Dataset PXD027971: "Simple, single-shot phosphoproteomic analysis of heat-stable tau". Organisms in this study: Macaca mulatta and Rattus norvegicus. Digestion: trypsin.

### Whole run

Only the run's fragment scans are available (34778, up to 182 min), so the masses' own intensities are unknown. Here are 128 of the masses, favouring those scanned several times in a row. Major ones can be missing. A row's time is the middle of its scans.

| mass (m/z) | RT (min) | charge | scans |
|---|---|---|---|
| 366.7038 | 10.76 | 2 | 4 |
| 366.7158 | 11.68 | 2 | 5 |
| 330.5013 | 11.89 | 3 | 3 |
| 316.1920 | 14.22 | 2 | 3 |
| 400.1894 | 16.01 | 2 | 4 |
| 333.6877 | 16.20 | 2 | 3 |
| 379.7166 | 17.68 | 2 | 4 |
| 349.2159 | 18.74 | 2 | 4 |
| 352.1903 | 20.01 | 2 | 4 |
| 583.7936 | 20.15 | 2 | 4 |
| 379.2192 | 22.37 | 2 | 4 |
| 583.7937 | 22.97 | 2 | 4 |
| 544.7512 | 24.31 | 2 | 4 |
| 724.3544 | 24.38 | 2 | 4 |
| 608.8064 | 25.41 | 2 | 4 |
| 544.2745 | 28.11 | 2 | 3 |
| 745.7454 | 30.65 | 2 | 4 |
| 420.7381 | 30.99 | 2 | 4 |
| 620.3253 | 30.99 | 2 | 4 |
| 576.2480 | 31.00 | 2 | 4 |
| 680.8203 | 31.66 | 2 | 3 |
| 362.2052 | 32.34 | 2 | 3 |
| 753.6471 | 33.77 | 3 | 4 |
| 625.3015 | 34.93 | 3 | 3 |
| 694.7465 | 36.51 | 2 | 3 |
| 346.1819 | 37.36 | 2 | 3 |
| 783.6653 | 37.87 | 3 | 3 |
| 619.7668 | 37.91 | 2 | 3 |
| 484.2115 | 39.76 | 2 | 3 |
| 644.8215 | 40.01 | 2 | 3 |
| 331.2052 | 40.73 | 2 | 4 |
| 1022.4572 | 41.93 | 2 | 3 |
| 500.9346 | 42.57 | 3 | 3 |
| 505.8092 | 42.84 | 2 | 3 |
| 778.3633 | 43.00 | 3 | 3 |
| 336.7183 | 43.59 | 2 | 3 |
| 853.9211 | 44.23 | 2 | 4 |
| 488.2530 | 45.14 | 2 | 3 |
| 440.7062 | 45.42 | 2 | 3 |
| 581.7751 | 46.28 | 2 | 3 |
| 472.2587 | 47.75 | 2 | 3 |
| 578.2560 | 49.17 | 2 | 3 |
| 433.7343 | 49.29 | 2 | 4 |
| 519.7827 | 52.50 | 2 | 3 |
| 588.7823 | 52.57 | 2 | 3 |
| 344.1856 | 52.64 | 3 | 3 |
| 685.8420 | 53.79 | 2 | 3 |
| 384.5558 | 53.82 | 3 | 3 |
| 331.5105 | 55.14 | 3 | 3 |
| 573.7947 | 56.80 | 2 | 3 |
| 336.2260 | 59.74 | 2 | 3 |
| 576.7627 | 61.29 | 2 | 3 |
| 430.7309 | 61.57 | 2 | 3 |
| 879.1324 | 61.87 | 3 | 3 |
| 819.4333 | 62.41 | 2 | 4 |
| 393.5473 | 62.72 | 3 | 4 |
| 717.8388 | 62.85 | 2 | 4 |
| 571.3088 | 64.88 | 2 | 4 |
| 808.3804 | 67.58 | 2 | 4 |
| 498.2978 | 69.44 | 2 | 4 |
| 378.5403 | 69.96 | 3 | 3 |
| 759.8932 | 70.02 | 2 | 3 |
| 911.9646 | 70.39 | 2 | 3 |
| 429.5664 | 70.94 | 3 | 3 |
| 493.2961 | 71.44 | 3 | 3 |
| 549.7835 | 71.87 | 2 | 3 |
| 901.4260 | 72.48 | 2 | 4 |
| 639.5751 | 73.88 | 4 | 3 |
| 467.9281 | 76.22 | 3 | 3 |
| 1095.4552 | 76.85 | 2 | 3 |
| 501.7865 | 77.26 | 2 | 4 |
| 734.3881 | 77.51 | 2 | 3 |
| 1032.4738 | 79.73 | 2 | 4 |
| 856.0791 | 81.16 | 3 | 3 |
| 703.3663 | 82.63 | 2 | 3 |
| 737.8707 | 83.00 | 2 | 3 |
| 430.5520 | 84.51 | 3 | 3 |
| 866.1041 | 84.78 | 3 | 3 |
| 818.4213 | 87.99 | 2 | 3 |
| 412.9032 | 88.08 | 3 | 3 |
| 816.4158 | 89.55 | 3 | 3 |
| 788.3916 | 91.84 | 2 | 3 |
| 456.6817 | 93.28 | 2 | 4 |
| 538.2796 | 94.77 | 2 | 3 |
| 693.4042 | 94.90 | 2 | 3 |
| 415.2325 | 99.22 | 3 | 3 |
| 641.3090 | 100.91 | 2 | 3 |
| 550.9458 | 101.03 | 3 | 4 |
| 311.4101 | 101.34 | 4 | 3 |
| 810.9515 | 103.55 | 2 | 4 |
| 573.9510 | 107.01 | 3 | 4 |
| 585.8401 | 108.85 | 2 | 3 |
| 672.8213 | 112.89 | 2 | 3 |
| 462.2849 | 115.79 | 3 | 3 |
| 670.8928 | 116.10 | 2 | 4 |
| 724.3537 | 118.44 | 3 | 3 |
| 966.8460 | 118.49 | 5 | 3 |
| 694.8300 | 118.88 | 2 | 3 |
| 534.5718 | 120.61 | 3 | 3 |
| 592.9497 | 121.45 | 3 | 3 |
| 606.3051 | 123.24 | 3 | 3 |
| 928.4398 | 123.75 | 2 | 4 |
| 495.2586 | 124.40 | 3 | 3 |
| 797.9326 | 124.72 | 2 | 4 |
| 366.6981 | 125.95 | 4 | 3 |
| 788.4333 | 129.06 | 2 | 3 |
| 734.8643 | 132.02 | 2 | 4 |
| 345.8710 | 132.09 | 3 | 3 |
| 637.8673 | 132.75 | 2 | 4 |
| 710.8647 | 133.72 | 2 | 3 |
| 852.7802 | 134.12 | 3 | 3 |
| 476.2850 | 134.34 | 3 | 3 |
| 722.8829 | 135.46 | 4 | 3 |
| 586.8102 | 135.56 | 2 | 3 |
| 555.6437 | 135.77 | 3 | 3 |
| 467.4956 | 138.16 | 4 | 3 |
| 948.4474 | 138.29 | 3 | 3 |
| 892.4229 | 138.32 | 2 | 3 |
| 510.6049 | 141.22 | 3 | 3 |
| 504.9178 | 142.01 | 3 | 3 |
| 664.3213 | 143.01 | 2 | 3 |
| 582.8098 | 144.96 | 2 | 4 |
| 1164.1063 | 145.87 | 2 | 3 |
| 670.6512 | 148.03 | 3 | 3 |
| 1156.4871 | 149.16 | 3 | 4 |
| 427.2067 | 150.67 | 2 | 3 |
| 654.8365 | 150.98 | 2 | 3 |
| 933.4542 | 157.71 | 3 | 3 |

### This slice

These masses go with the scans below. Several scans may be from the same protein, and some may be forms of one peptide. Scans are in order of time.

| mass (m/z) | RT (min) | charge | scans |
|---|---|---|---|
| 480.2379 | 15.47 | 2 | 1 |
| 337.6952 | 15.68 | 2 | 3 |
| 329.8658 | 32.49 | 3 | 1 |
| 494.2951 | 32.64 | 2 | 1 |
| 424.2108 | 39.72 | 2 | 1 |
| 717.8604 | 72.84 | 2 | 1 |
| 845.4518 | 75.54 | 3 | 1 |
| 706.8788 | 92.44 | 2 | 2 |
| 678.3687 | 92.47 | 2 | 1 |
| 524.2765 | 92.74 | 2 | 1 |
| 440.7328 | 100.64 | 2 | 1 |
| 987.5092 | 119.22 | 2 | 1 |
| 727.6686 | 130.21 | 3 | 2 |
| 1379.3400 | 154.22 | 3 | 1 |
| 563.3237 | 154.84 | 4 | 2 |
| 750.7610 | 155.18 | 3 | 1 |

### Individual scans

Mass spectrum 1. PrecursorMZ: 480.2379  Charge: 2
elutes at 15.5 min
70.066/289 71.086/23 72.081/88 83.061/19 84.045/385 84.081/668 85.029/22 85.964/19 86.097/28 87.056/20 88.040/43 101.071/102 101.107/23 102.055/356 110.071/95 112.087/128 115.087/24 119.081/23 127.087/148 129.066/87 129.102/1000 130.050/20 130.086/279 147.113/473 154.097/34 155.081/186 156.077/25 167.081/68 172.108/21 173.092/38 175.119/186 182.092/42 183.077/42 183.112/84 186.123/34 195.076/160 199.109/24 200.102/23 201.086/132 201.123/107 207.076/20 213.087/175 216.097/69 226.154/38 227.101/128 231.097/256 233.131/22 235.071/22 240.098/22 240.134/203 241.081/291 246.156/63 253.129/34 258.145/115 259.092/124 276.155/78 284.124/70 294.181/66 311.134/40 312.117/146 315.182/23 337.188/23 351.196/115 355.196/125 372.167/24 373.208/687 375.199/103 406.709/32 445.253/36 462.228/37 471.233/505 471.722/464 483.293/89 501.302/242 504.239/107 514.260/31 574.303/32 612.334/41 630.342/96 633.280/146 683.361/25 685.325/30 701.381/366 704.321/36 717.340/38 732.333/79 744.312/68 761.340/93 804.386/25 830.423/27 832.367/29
Rank 1: EEAEKPEK (0.99)
Source protein: Glucosidase 2 subunit beta (PRKCSH, F7C6C6)
What each peak is:
147.113  y1
276.155  y2
373.208  y3
501.302  y4
630.342  y5
701.381  y6
351.196  y6 2+
830.423  y7
259.092  b2
129.102  y1-H2O
130.086  y1-NH3
258.145  y2-H2O
355.196  y3-H2O
483.293  y4-H2O
612.334  y5-H2O
406.709  y7-H2O 2+
241.081  b2-H2O
312.117  b3-H2O
102.055  a1
231.097  a2
471.233  precursor-H2O 2+
471.722  precursor-NH3 2+
173.092  internal EA-CO
183.077  internal EA-H2O
199.109  internal PE-CO
201.086  internal EA
226.154  internal KP
227.101  internal PE
70.066  P immonium
84.045  E-H2O immonium
84.081  K-NH3 immonium
101.107  K immonium

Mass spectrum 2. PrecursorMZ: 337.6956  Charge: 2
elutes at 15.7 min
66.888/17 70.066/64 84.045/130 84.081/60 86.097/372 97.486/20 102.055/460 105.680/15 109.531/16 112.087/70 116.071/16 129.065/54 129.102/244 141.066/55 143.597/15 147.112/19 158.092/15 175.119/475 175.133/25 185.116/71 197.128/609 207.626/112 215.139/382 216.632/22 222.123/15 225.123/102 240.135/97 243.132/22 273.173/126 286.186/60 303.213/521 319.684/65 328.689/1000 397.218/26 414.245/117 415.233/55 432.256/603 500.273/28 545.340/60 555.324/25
Rank 1: unidentified

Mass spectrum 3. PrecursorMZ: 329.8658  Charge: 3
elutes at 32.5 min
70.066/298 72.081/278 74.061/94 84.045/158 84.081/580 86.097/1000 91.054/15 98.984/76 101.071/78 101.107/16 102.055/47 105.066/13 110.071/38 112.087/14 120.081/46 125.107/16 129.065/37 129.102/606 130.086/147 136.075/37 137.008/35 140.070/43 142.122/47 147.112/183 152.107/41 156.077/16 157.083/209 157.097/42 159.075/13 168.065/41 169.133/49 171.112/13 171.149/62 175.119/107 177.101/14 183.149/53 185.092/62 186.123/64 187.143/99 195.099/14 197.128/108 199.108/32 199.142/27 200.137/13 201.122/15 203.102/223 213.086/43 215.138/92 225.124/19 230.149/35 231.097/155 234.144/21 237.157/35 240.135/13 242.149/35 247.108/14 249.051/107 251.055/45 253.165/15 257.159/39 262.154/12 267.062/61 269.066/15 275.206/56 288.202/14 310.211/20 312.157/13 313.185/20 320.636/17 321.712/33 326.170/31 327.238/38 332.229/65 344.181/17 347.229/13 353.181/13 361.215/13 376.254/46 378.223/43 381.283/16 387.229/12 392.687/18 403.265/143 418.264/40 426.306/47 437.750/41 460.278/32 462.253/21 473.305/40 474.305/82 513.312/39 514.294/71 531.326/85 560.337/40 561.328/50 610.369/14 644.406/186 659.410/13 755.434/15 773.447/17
Rank 1: LTELQAGKK (0.99)
Source protein: Glucosidase 2 subunit beta (PRKCSH, F7C6C6)
What each peak is:
147.112  y1
74.061  y1 2+
275.206  y2
332.229  y3
403.265  y4
531.326  y5
644.406  y6
773.447  y7
387.229  y7 2+
437.750  y8 2+
215.138  b2
344.181  b3
129.102  y1-H2O
130.086  y1-NH3
514.294  y5-NH3
755.434  y7-H2O
378.223  y7-H2O 2+
197.128  b2-H2O
326.170  b3-H2O
187.143  a2
257.159  internal AGK
313.185  internal LQA
84.045  E-H2O immonium
84.081  K-NH3 immonium
86.097  L/I immonium
101.071  Q immonium
101.107  K immonium
102.055  E immonium

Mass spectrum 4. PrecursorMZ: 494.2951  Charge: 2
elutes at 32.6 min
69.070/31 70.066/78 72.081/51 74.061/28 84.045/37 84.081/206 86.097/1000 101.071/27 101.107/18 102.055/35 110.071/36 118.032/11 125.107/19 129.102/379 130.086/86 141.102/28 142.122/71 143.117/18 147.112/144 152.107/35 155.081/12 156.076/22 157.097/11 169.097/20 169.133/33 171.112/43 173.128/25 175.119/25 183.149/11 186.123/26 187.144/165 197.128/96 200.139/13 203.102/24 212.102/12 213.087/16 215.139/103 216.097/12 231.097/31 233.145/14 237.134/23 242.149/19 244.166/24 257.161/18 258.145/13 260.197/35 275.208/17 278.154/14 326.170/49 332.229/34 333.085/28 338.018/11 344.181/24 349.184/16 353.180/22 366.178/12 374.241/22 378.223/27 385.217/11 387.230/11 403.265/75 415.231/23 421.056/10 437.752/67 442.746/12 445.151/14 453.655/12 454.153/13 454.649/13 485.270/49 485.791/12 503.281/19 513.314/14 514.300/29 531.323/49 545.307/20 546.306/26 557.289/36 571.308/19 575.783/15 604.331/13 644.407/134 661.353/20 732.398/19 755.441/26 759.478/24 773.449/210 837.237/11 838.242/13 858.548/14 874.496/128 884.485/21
Same neutral mass as scan 3, at another charge and at about the same time. Shared peaks include scan 3's y2, y3, y4, y5, y6, y7, y7 2+ and y8 2+.
Rank 1: LTELQAGKK (0.99)
Source protein: Glucosidase 2 subunit beta (PRKCSH, F7C6C6)
What each peak is:
147.112  y1
275.208  y2
332.229  y3
403.265  y4
531.323  y5
644.407  y6
773.449  y7
387.230  y7 2+
874.496  y8
437.752  y8 2+
215.139  b2
344.181  b3
129.102  y1-H2O
130.086  y1-NH3
514.300  y5-NH3
755.441  y7-H2O
378.223  y7-H2O 2+
197.128  b2-H2O
326.170  b3-H2O
187.144  a2
186.123  internal GK
203.102  internal TE-CO
213.087  internal TE-H2O
231.097  internal TE
242.149  internal LQ
257.161  internal AGK
385.217  internal QAGK
74.061  T immonium
84.045  E-H2O immonium
84.081  K-NH3 immonium
86.097  L/I immonium
101.071  Q immonium
101.107  K immonium
102.055  E immonium

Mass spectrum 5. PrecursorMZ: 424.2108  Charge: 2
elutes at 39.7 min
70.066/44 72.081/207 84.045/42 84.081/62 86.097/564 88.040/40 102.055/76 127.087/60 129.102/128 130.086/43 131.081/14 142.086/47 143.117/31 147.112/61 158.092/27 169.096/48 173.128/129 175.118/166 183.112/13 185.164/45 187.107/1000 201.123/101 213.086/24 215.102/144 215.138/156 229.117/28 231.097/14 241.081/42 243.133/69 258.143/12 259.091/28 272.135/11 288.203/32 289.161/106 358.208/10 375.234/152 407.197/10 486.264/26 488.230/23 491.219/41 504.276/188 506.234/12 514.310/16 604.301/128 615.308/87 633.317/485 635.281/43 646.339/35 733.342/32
Rank 1: DVEESIR (0.99)
Source protein: Glucosidase 2 subunit beta (PRKCSH, F7C6C6)
What each peak is:
175.118  y1
288.203  y2
375.234  y3
504.276  y4
633.317  y5
215.102  b2
158.092  y1-NH3
358.208  y3-NH3
486.264  y4-H2O
615.308  y5-H2O
88.040  a1
187.107  a2
173.128  internal SI-CO
183.112  internal SI-H2O
201.123  internal SI
229.117  internal VE
231.097  internal EE-CO
241.081  internal EE-H2O
259.091  internal EE
72.081  V immonium
84.045  E-H2O immonium
86.097  L/I immonium
102.055  E immonium

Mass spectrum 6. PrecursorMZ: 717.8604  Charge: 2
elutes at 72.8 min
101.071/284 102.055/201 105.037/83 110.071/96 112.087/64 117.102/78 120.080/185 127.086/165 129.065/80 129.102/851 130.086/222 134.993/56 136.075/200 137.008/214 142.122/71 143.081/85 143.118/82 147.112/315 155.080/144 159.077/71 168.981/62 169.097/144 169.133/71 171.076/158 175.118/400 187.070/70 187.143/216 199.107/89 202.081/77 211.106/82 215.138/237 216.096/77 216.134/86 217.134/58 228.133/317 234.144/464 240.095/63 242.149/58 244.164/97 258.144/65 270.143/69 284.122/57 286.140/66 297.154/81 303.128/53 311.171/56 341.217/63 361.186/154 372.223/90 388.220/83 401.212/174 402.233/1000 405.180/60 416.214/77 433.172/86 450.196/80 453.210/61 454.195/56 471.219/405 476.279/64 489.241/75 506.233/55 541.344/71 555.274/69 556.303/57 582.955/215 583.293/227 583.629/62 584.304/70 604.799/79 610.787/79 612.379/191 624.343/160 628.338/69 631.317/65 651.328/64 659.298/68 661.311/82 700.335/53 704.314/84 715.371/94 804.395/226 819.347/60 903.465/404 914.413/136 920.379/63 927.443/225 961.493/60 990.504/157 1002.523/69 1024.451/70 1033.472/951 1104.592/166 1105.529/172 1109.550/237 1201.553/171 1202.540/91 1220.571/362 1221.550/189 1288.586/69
Rank 1: LTDCVVMRDPASK (0.99)
Source protein: Heterogeneous nuclear ribonucleoproteins A2/B1 (Hnrnpa2b1, A7VJC2, Rattus norvegicus)
What each peak is:
147.112  y1
234.144  y2
402.233  y4
804.395  y7
903.465  y8
1002.523  y9
1105.529  y10
1220.571  y11
610.787  y11 2+
661.311  y12 2+
215.138  b2
433.172  b4
631.317  b6
1033.472  b9
1201.553  b11
1288.586  b12
129.102  y1-H2O
130.086  y1-NH3
216.134  y2-H2O
1202.540  y11-H2O
187.143  a2
405.180  a4
284.122  internal DPA
112.087  R-NH3 immonium

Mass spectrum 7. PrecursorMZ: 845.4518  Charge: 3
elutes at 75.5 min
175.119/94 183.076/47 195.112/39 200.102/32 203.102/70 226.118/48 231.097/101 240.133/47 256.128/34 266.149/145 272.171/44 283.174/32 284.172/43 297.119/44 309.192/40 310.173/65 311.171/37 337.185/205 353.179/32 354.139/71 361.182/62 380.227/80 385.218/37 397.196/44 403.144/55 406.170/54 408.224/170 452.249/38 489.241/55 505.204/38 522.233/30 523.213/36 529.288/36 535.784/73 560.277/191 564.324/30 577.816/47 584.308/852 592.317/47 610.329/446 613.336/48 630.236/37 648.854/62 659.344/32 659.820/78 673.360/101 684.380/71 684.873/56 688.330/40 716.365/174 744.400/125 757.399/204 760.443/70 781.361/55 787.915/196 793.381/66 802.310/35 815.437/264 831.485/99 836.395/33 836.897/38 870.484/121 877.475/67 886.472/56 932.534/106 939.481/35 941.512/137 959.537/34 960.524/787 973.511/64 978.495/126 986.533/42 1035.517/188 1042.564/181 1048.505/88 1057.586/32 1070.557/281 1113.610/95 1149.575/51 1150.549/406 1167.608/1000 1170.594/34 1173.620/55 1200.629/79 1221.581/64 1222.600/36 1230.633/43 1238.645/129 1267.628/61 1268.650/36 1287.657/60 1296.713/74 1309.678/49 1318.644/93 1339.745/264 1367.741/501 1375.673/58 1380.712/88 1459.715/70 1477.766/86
Rank 1: AAPRPAPVAQ[+0.9840]PPAAAPPSAVGSSAAAPR (0.99)
Source protein: Coiled-coil-helix-coiled-coil-helix domain containing 2 (CHCHD2, I0FSA2)
What each peak is:
175.119  y1
272.171  y2
659.344  y7
716.365  y8
815.437  y9
408.224  y9 2+
886.472  y10
973.511  y11
1070.557  y12
535.784  y12 2+
1167.608  y13
584.308  y13 2+
1238.645  y14
1309.678  y15
1380.712  y16
1477.766  y17
787.915  y18 2+
240.133  b3
564.324  b6
760.443  b8
831.485  b9
960.524  b10
1057.586  b11
529.288  b11 2+
577.816  b12 2+
613.336  b13 2+
1296.713  b14
648.854  b14 2+
1367.741  b15
684.380  b15 2+
932.534  a10
1339.745  a15
195.112  internal PP
256.128  internal PSA
266.149  internal PAP
311.171  internal PAAA
337.185  internal PPAA
353.179  internal APPS
452.249  internal PPSAV

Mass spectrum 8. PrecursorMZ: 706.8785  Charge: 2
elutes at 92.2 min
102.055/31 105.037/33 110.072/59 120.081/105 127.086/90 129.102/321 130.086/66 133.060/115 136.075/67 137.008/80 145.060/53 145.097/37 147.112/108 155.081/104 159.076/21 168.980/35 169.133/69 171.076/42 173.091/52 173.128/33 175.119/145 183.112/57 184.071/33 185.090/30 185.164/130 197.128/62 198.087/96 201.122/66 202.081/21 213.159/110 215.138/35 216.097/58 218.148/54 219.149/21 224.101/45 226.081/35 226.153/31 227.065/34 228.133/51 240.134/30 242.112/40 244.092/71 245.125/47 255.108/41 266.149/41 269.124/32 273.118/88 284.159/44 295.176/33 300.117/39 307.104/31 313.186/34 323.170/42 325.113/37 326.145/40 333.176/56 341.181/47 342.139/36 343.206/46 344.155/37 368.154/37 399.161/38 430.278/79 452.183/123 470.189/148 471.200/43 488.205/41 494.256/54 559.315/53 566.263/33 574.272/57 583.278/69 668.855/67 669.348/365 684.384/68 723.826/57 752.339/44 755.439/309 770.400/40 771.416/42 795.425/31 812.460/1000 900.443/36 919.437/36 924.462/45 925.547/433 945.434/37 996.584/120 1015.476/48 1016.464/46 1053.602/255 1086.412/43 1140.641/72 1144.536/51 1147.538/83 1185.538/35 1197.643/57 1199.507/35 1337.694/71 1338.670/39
Rank 1: GSAGSGAIGPVEAAIR (0.99)
Source protein: BolA-like protein 1 (BOLA1, F7FGU2)
What each peak is:
175.119  y1
430.278  y4
559.315  y5
755.439  y7
812.460  y8
925.547  y9
996.584  y10
1053.602  y11
1140.641  y12
1197.643  y13
145.060  b2
216.097  b3
273.118  b4
488.205  b7
795.425  y8-NH3
1337.694  y15-H2O
198.087  b3-H2O
255.108  b4-H2O
342.139  b5-H2O
399.161  b6-H2O
583.278  b8-H2O
245.125  a4
184.071  internal GSG-H2O
202.081  internal GSG
102.055  E immonium

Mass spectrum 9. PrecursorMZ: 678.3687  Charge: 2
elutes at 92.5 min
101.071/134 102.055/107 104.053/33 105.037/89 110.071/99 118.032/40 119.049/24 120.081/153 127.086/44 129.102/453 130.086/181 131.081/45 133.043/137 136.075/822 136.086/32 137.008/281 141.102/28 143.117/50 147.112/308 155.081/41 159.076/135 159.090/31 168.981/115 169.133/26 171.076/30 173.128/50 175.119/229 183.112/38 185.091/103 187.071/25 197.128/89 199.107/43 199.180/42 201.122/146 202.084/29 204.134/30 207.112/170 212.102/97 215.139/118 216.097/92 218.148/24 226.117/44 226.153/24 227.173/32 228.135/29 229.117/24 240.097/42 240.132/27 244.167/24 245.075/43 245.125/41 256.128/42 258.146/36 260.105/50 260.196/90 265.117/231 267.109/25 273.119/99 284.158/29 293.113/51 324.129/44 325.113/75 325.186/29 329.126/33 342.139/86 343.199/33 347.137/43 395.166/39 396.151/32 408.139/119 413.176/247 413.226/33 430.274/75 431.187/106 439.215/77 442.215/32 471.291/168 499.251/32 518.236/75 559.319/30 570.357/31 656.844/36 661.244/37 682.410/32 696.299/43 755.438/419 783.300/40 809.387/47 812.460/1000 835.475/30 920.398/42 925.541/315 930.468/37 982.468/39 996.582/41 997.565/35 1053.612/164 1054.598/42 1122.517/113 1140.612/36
Relative to scan 8, this peptide measures about 57.02 Da lighter. Shared peaks include scan 8's y1, y4, y5, y7, y8, y9, y10 and y11. Moved by the same mass: that scan's b3 to 159.076 (b2 here), b4 to 216.097 (b3 here), b7 to 431.187 (b6 here).
Rank 1: SAGSGAIGPVEAAIR (0.99)
Source protein: BolA-like protein 1 (BOLA1, F7FGU2)
What each peak is:
175.119  y1
430.274  y4
559.319  y5
755.438  y7
812.460  y8
925.541  y9
996.582  y10
1053.612  y11
159.076  b2
216.097  b3
431.187  b6
342.139  b5-H2O
413.176  b6-H2O
131.081  a2
273.119  internal AGSG
102.055  E immonium

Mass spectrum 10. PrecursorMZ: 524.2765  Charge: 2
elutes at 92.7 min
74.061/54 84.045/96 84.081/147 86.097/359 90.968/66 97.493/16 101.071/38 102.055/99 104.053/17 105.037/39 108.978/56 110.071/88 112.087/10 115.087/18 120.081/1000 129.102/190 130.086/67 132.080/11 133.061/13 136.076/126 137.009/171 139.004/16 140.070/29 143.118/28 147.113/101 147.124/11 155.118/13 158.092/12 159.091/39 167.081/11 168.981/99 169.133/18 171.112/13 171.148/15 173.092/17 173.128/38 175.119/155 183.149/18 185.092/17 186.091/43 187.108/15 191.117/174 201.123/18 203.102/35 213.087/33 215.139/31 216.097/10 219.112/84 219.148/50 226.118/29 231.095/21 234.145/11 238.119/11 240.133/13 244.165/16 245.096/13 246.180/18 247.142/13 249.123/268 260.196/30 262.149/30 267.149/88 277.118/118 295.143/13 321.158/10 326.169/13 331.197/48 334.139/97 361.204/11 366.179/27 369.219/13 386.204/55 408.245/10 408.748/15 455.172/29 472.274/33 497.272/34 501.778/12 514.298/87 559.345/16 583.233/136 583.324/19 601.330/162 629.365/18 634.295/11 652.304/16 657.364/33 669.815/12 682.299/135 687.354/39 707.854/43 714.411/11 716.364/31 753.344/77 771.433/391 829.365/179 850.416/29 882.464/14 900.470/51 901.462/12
Rank 1: FEGLSPLQ[+0.9840]R (0.98)
Source protein: BolA-like protein 1 (BOLA1, F7FGU2)
What each peak is:
175.119  y1
514.298  y4
601.330  y5
714.411  y6
771.433  y7
900.470  y8
277.118  b2
334.139  b3
158.092  y1-NH3
497.272  y4-NH3
583.324  y5-H2O
882.464  y8-H2O
249.123  a2
143.118  internal GL-CO
167.081  internal SP-H2O
171.112  internal GL
173.128  internal LS-CO
185.092  internal SP
201.123  internal LS
84.045  E-H2O immonium
86.097  L/I immonium
102.055  E immonium
112.087  R-NH3 immonium
120.081  F immonium

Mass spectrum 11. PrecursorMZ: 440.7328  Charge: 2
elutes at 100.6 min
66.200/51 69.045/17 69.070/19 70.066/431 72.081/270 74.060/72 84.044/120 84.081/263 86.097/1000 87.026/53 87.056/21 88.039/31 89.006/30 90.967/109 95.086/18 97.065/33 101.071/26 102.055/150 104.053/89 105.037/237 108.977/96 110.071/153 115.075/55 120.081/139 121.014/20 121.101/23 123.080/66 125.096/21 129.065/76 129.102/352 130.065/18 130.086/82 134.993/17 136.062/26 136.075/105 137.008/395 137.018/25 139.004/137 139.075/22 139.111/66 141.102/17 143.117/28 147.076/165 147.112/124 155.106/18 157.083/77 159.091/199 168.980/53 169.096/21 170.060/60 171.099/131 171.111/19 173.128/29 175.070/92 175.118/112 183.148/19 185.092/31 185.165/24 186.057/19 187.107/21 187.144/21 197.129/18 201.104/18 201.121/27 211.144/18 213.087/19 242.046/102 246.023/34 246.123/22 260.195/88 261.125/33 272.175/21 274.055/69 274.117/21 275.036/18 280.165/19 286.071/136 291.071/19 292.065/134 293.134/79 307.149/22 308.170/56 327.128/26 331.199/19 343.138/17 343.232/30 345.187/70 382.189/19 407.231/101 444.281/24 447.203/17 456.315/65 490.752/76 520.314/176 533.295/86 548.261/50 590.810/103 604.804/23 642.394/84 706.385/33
Rank 1: SSWLM[+15.9949]LK (0.99)
Source protein: Actin-binding LIM protein 2 (ABLIM2, H9G0T0)
What each peak is:
147.112  y1
260.195  y2
407.231  y3
520.314  y4
706.385  y5
175.070  b2
129.102  y1-H2O
130.086  y1-NH3
343.232  y3-CH4SO
456.315  y4-CH4SO
642.394  y5-CH4SO
345.187  y5-NH3 2+
343.138  b3-H2O
147.076  a2
447.203  internal WLM[+15.9949]
84.081  K-NH3 immonium
86.097  L/I immonium
104.053  M immonium
159.091  W immonium

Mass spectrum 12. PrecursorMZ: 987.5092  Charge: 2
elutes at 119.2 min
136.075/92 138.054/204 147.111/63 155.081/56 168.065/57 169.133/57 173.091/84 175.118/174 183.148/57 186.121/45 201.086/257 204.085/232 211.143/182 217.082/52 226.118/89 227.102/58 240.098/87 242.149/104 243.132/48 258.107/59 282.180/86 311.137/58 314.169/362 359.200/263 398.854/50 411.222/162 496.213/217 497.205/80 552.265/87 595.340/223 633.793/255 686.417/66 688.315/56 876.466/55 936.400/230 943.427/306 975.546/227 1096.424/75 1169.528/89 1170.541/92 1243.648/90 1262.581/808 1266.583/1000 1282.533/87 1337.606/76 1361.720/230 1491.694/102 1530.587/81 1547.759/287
Rank 1: EALLPLAPPQ[+0.9840]PASPAEEDK (0.95)
Source protein: Glucosidase 2 subunit beta (PRKCSH, F7C6C6)
What each peak is:
147.111  y1
688.315  y6
943.427  y9
1169.528  y11
1266.583  y12
633.793  y12 2+
1337.606  y13
1547.759  y15
201.086  b2
314.169  b3
173.091  a2
282.180  internal PLA
1170.541  y11 M+1

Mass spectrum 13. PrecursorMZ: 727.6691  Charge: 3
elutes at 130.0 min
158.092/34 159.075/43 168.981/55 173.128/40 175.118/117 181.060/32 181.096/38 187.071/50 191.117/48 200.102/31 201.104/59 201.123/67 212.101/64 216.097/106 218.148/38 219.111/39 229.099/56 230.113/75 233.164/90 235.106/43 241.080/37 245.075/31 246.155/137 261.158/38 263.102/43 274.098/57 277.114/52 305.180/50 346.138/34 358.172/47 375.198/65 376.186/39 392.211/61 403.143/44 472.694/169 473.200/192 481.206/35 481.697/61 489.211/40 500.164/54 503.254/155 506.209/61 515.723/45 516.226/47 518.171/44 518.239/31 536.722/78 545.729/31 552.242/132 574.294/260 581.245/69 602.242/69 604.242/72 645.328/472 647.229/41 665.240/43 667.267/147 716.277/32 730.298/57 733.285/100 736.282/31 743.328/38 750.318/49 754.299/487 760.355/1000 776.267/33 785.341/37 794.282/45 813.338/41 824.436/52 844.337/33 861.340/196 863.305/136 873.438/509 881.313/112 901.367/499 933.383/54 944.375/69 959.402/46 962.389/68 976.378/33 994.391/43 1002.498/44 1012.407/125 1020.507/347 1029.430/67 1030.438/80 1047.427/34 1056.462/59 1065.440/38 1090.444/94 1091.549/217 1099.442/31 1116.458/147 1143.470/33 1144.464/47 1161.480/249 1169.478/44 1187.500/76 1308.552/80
Rank 1: MPPYDEQTQAFIDAAQEAR (0.99)
Source protein: Glucosidase 2 subunit beta (PRKCSH, F7C6C6)
What each peak is:
175.118  y1
246.155  y2
375.198  y3
503.254  y4
574.294  y5
645.328  y6
760.355  y7
873.438  y8
1020.507  y9
1091.549  y10
229.099  b2
489.211  b4
604.242  b5
733.285  b6
861.340  b7
962.389  b8
1090.444  b9
1161.480  b10
1308.552  b11
158.092  y1-NH3
358.172  y3-NH3
743.328  y7-NH3
1002.498  y9-H2O
944.375  b8-H2O
1143.470  b10-H2O
1144.464  b10-NH3
201.104  a2
159.075  internal DA-CO
187.071  internal DA
191.117  internal AF-CO
200.102  internal QA
212.101  internal QT-H2O
219.111  internal AF
230.113  internal QT
233.164  internal FI-CO
245.075  internal DE
261.158  internal FI
376.186  internal FID
473.200  internal PPYD
602.242  internal PPYDE
730.298  internal PPYDEQ
Apparently also in the isolation window: SGEEDFESLASQFSDC[+57.0215]SSAK (3+, m/z 727.64): y2 218.148, y3 305.180, y4 392.211, b4 403.143, b5 518.171, y5 552.242, b6 665.240, y6 667.267, y7 754.299, b7 794.282, b8 881.313, y8 901.367, b9 994.391, y9 1029.430, y10 1116.458, y11 1187.500

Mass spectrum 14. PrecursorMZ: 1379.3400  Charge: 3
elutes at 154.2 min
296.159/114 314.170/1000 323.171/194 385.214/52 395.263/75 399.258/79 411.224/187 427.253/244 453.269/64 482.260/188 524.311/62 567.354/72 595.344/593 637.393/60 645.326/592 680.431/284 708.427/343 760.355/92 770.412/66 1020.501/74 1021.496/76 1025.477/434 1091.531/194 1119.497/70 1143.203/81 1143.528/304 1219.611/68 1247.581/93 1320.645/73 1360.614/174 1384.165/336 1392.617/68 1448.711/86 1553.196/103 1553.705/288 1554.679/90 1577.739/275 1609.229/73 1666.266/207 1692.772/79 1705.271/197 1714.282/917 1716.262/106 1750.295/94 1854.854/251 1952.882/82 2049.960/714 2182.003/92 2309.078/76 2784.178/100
Rank 1: EALLPLAPPQPASPAEEDKMPPYDEQTQAFIDAAQEAR as its M+1 isotope (0.90)
Source protein: Glucosidase 2 subunit beta (PRKCSH, F7C6C6)
What each peak is:
645.326  y6
323.171  y6 2+
760.355  y7
1020.501  y9
1091.531  y10
1219.611  y11
1320.645  y12
1448.711  y13
1577.739  y14
1692.772  y15
1952.882  y17
2049.960  y18
1025.477  y18 2+
2309.078  y20
1553.196  y28 2+
1714.282  y31 2+
1854.854  y34 2+
314.170  b3
427.253  b4
524.311  b5
637.393  b6
708.427  b7
1705.271  y31-H2O 2+
296.159  b3-H2O
399.258  a4
680.431  a7
395.263  internal ALLP
1021.496  y9 M+1
1553.705  y28 2+ M+1

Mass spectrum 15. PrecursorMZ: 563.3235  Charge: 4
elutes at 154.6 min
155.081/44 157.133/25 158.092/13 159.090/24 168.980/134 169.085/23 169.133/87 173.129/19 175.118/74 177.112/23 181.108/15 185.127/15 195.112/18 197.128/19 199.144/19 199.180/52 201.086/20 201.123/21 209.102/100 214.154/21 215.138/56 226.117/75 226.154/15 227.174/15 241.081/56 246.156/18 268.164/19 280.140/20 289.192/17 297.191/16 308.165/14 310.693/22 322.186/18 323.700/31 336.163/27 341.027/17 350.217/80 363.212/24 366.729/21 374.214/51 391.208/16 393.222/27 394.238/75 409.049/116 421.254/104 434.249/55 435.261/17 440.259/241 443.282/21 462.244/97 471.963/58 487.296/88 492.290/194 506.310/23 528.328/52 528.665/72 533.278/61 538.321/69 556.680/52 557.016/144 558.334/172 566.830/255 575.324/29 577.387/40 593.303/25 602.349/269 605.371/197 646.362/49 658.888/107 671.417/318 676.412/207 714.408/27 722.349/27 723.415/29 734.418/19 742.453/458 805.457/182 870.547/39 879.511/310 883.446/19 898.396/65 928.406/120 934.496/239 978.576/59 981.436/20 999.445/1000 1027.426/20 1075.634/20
Rank 1: LVHAALAEELAGPVHALAIQAR (0.99)
Source protein: BolA-like protein 1 (BOLA1, F7FGU2)
What each peak is:
175.118  y1
246.156  y2
374.214  y3
487.296  y4
558.334  y5
671.417  y6
742.453  y7
879.511  y8
440.259  y8 2+
978.576  y9
1075.634  y10
538.321  y10 2+
566.830  y11 2+
602.349  y12 2+
658.888  y13 2+
723.415  y14 2+
350.217  b3
421.254  b4
492.290  b5
605.371  b6
676.412  b7
805.457  b8
934.496  b9
158.092  y1-NH3
714.408  y14-H2O 2+
155.081  internal GP
157.133  internal AL-CO
169.133  internal PV-CO
181.108  internal HA-CO
185.127  internal AL
197.128  internal PV
201.086  internal AE
209.102  internal HA
226.117  internal AGP
280.140  internal HAA
322.186  internal HAL
391.208  internal GPVH
393.222  internal HAAL

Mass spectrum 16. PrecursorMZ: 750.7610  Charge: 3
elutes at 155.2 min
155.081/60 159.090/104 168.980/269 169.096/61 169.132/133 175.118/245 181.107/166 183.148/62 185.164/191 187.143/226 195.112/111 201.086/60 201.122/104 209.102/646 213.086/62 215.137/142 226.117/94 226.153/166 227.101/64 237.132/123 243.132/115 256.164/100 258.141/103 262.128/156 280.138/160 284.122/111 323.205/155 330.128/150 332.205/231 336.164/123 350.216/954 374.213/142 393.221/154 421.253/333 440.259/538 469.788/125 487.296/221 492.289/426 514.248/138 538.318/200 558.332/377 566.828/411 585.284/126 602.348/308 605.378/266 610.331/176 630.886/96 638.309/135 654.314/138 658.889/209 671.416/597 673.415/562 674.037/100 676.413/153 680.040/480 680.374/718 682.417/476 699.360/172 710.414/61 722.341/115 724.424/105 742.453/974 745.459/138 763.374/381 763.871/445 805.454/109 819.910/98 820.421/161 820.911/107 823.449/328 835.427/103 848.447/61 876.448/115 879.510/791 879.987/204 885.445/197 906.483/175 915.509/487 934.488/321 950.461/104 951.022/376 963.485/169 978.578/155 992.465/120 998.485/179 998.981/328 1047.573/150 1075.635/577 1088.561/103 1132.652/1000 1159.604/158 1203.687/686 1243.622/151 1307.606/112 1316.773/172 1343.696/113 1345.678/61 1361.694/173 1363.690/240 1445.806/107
The same neutral mass as scan 15, in a different charge state. Shared peaks include that scan's y8, y8 2+, y9, y10, y10 2+, y11 2+, y12 2+ and y13 2+.
Rank 1: LVHAALAEELAGPVHALAIQAR (0.99)
Source protein: BolA-like protein 1 (BOLA1, F7FGU2)
What each peak is:
175.118  y1
374.213  y3
487.296  y4
558.332  y5
671.416  y6
742.453  y7
879.510  y8
440.259  y8 2+
978.578  y9
1075.635  y10
538.318  y10 2+
1132.652  y11
566.828  y11 2+
1203.687  y12
602.348  y12 2+
1316.773  y13
658.889  y13 2+
1445.806  y14
823.449  y16 2+
879.987  y17 2+
915.509  y18 2+
951.022  y19 2+
680.040  y20 3+
350.216  b3
421.253  b4
492.289  b5
605.378  b6
676.413  b7
805.454  b8
934.488  b9
1047.573  b10
332.205  b3-H2O
185.164  a2
155.081  internal GP
181.107  internal HA-CO
201.086  internal AE
209.102  internal HA
215.137  internal EL-CO
226.117  internal AGP
237.132  internal VH
243.132  internal EL
256.164  internal AAL
280.138  internal HAA
330.128  internal AEE
393.221  internal HAAL
680.374  y20 3+ M+1

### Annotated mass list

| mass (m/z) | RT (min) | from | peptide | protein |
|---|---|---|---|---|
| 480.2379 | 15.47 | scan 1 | EEAEKPEK | PRKCSH |
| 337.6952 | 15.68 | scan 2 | unassigned | - |
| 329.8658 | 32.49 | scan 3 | LTELQAGKK | PRKCSH |
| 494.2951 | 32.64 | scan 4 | LTELQAGKK | PRKCSH |
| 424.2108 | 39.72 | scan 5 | DVEESIR | PRKCSH |
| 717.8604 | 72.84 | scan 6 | LTDCVVMRDPASK | Hnrnpa2b1 |
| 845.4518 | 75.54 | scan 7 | AAPRPAPVAQ[+0.9840]PPAAAPPSAVGSSAAAPR | CHCHD2 |
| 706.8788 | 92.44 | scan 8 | GSAGSGAIGPVEAAIR | BOLA1 |
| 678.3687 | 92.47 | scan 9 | SAGSGAIGPVEAAIR | BOLA1 |
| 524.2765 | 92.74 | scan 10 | FEGLSPLQ[+0.9840]R | BOLA1 |
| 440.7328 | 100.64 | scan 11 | SSWLM[+15.9949]LK | ABLIM2 |
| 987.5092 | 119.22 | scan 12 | EALLPLAPPQ[+0.9840]PASPAEEDK | PRKCSH |
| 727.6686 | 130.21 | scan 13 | MPPYDEQTQAFIDAAQEAR | PRKCSH |
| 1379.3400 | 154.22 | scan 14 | EALLPLAPPQPASPAEEDKMPPYDEQTQAFIDAAQEAR as its M+1 isotope | PRKCSH |
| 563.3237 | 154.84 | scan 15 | LVHAALAEELAGPVHALAIQAR | BOLA1 |
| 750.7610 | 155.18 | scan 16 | LVHAALAEELAGPVHALAIQAR | BOLA1 |

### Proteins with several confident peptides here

- Scans 1, 3, 4, 5, 12, 13 and 14: 6 peptides of Glucosidase 2 subunit beta (PRKCSH, F7C6C6). These scans cover residues 159-167, 181-188, 343-380 and 392-398 of its 534 residues.
- Scans 8, 9, 10, 15 and 16: 4 peptides of BolA-like protein 1 (BOLA1, F7FGU2). These scans cover residues 22-37, 77-85 and 88-109 of its 137 residues.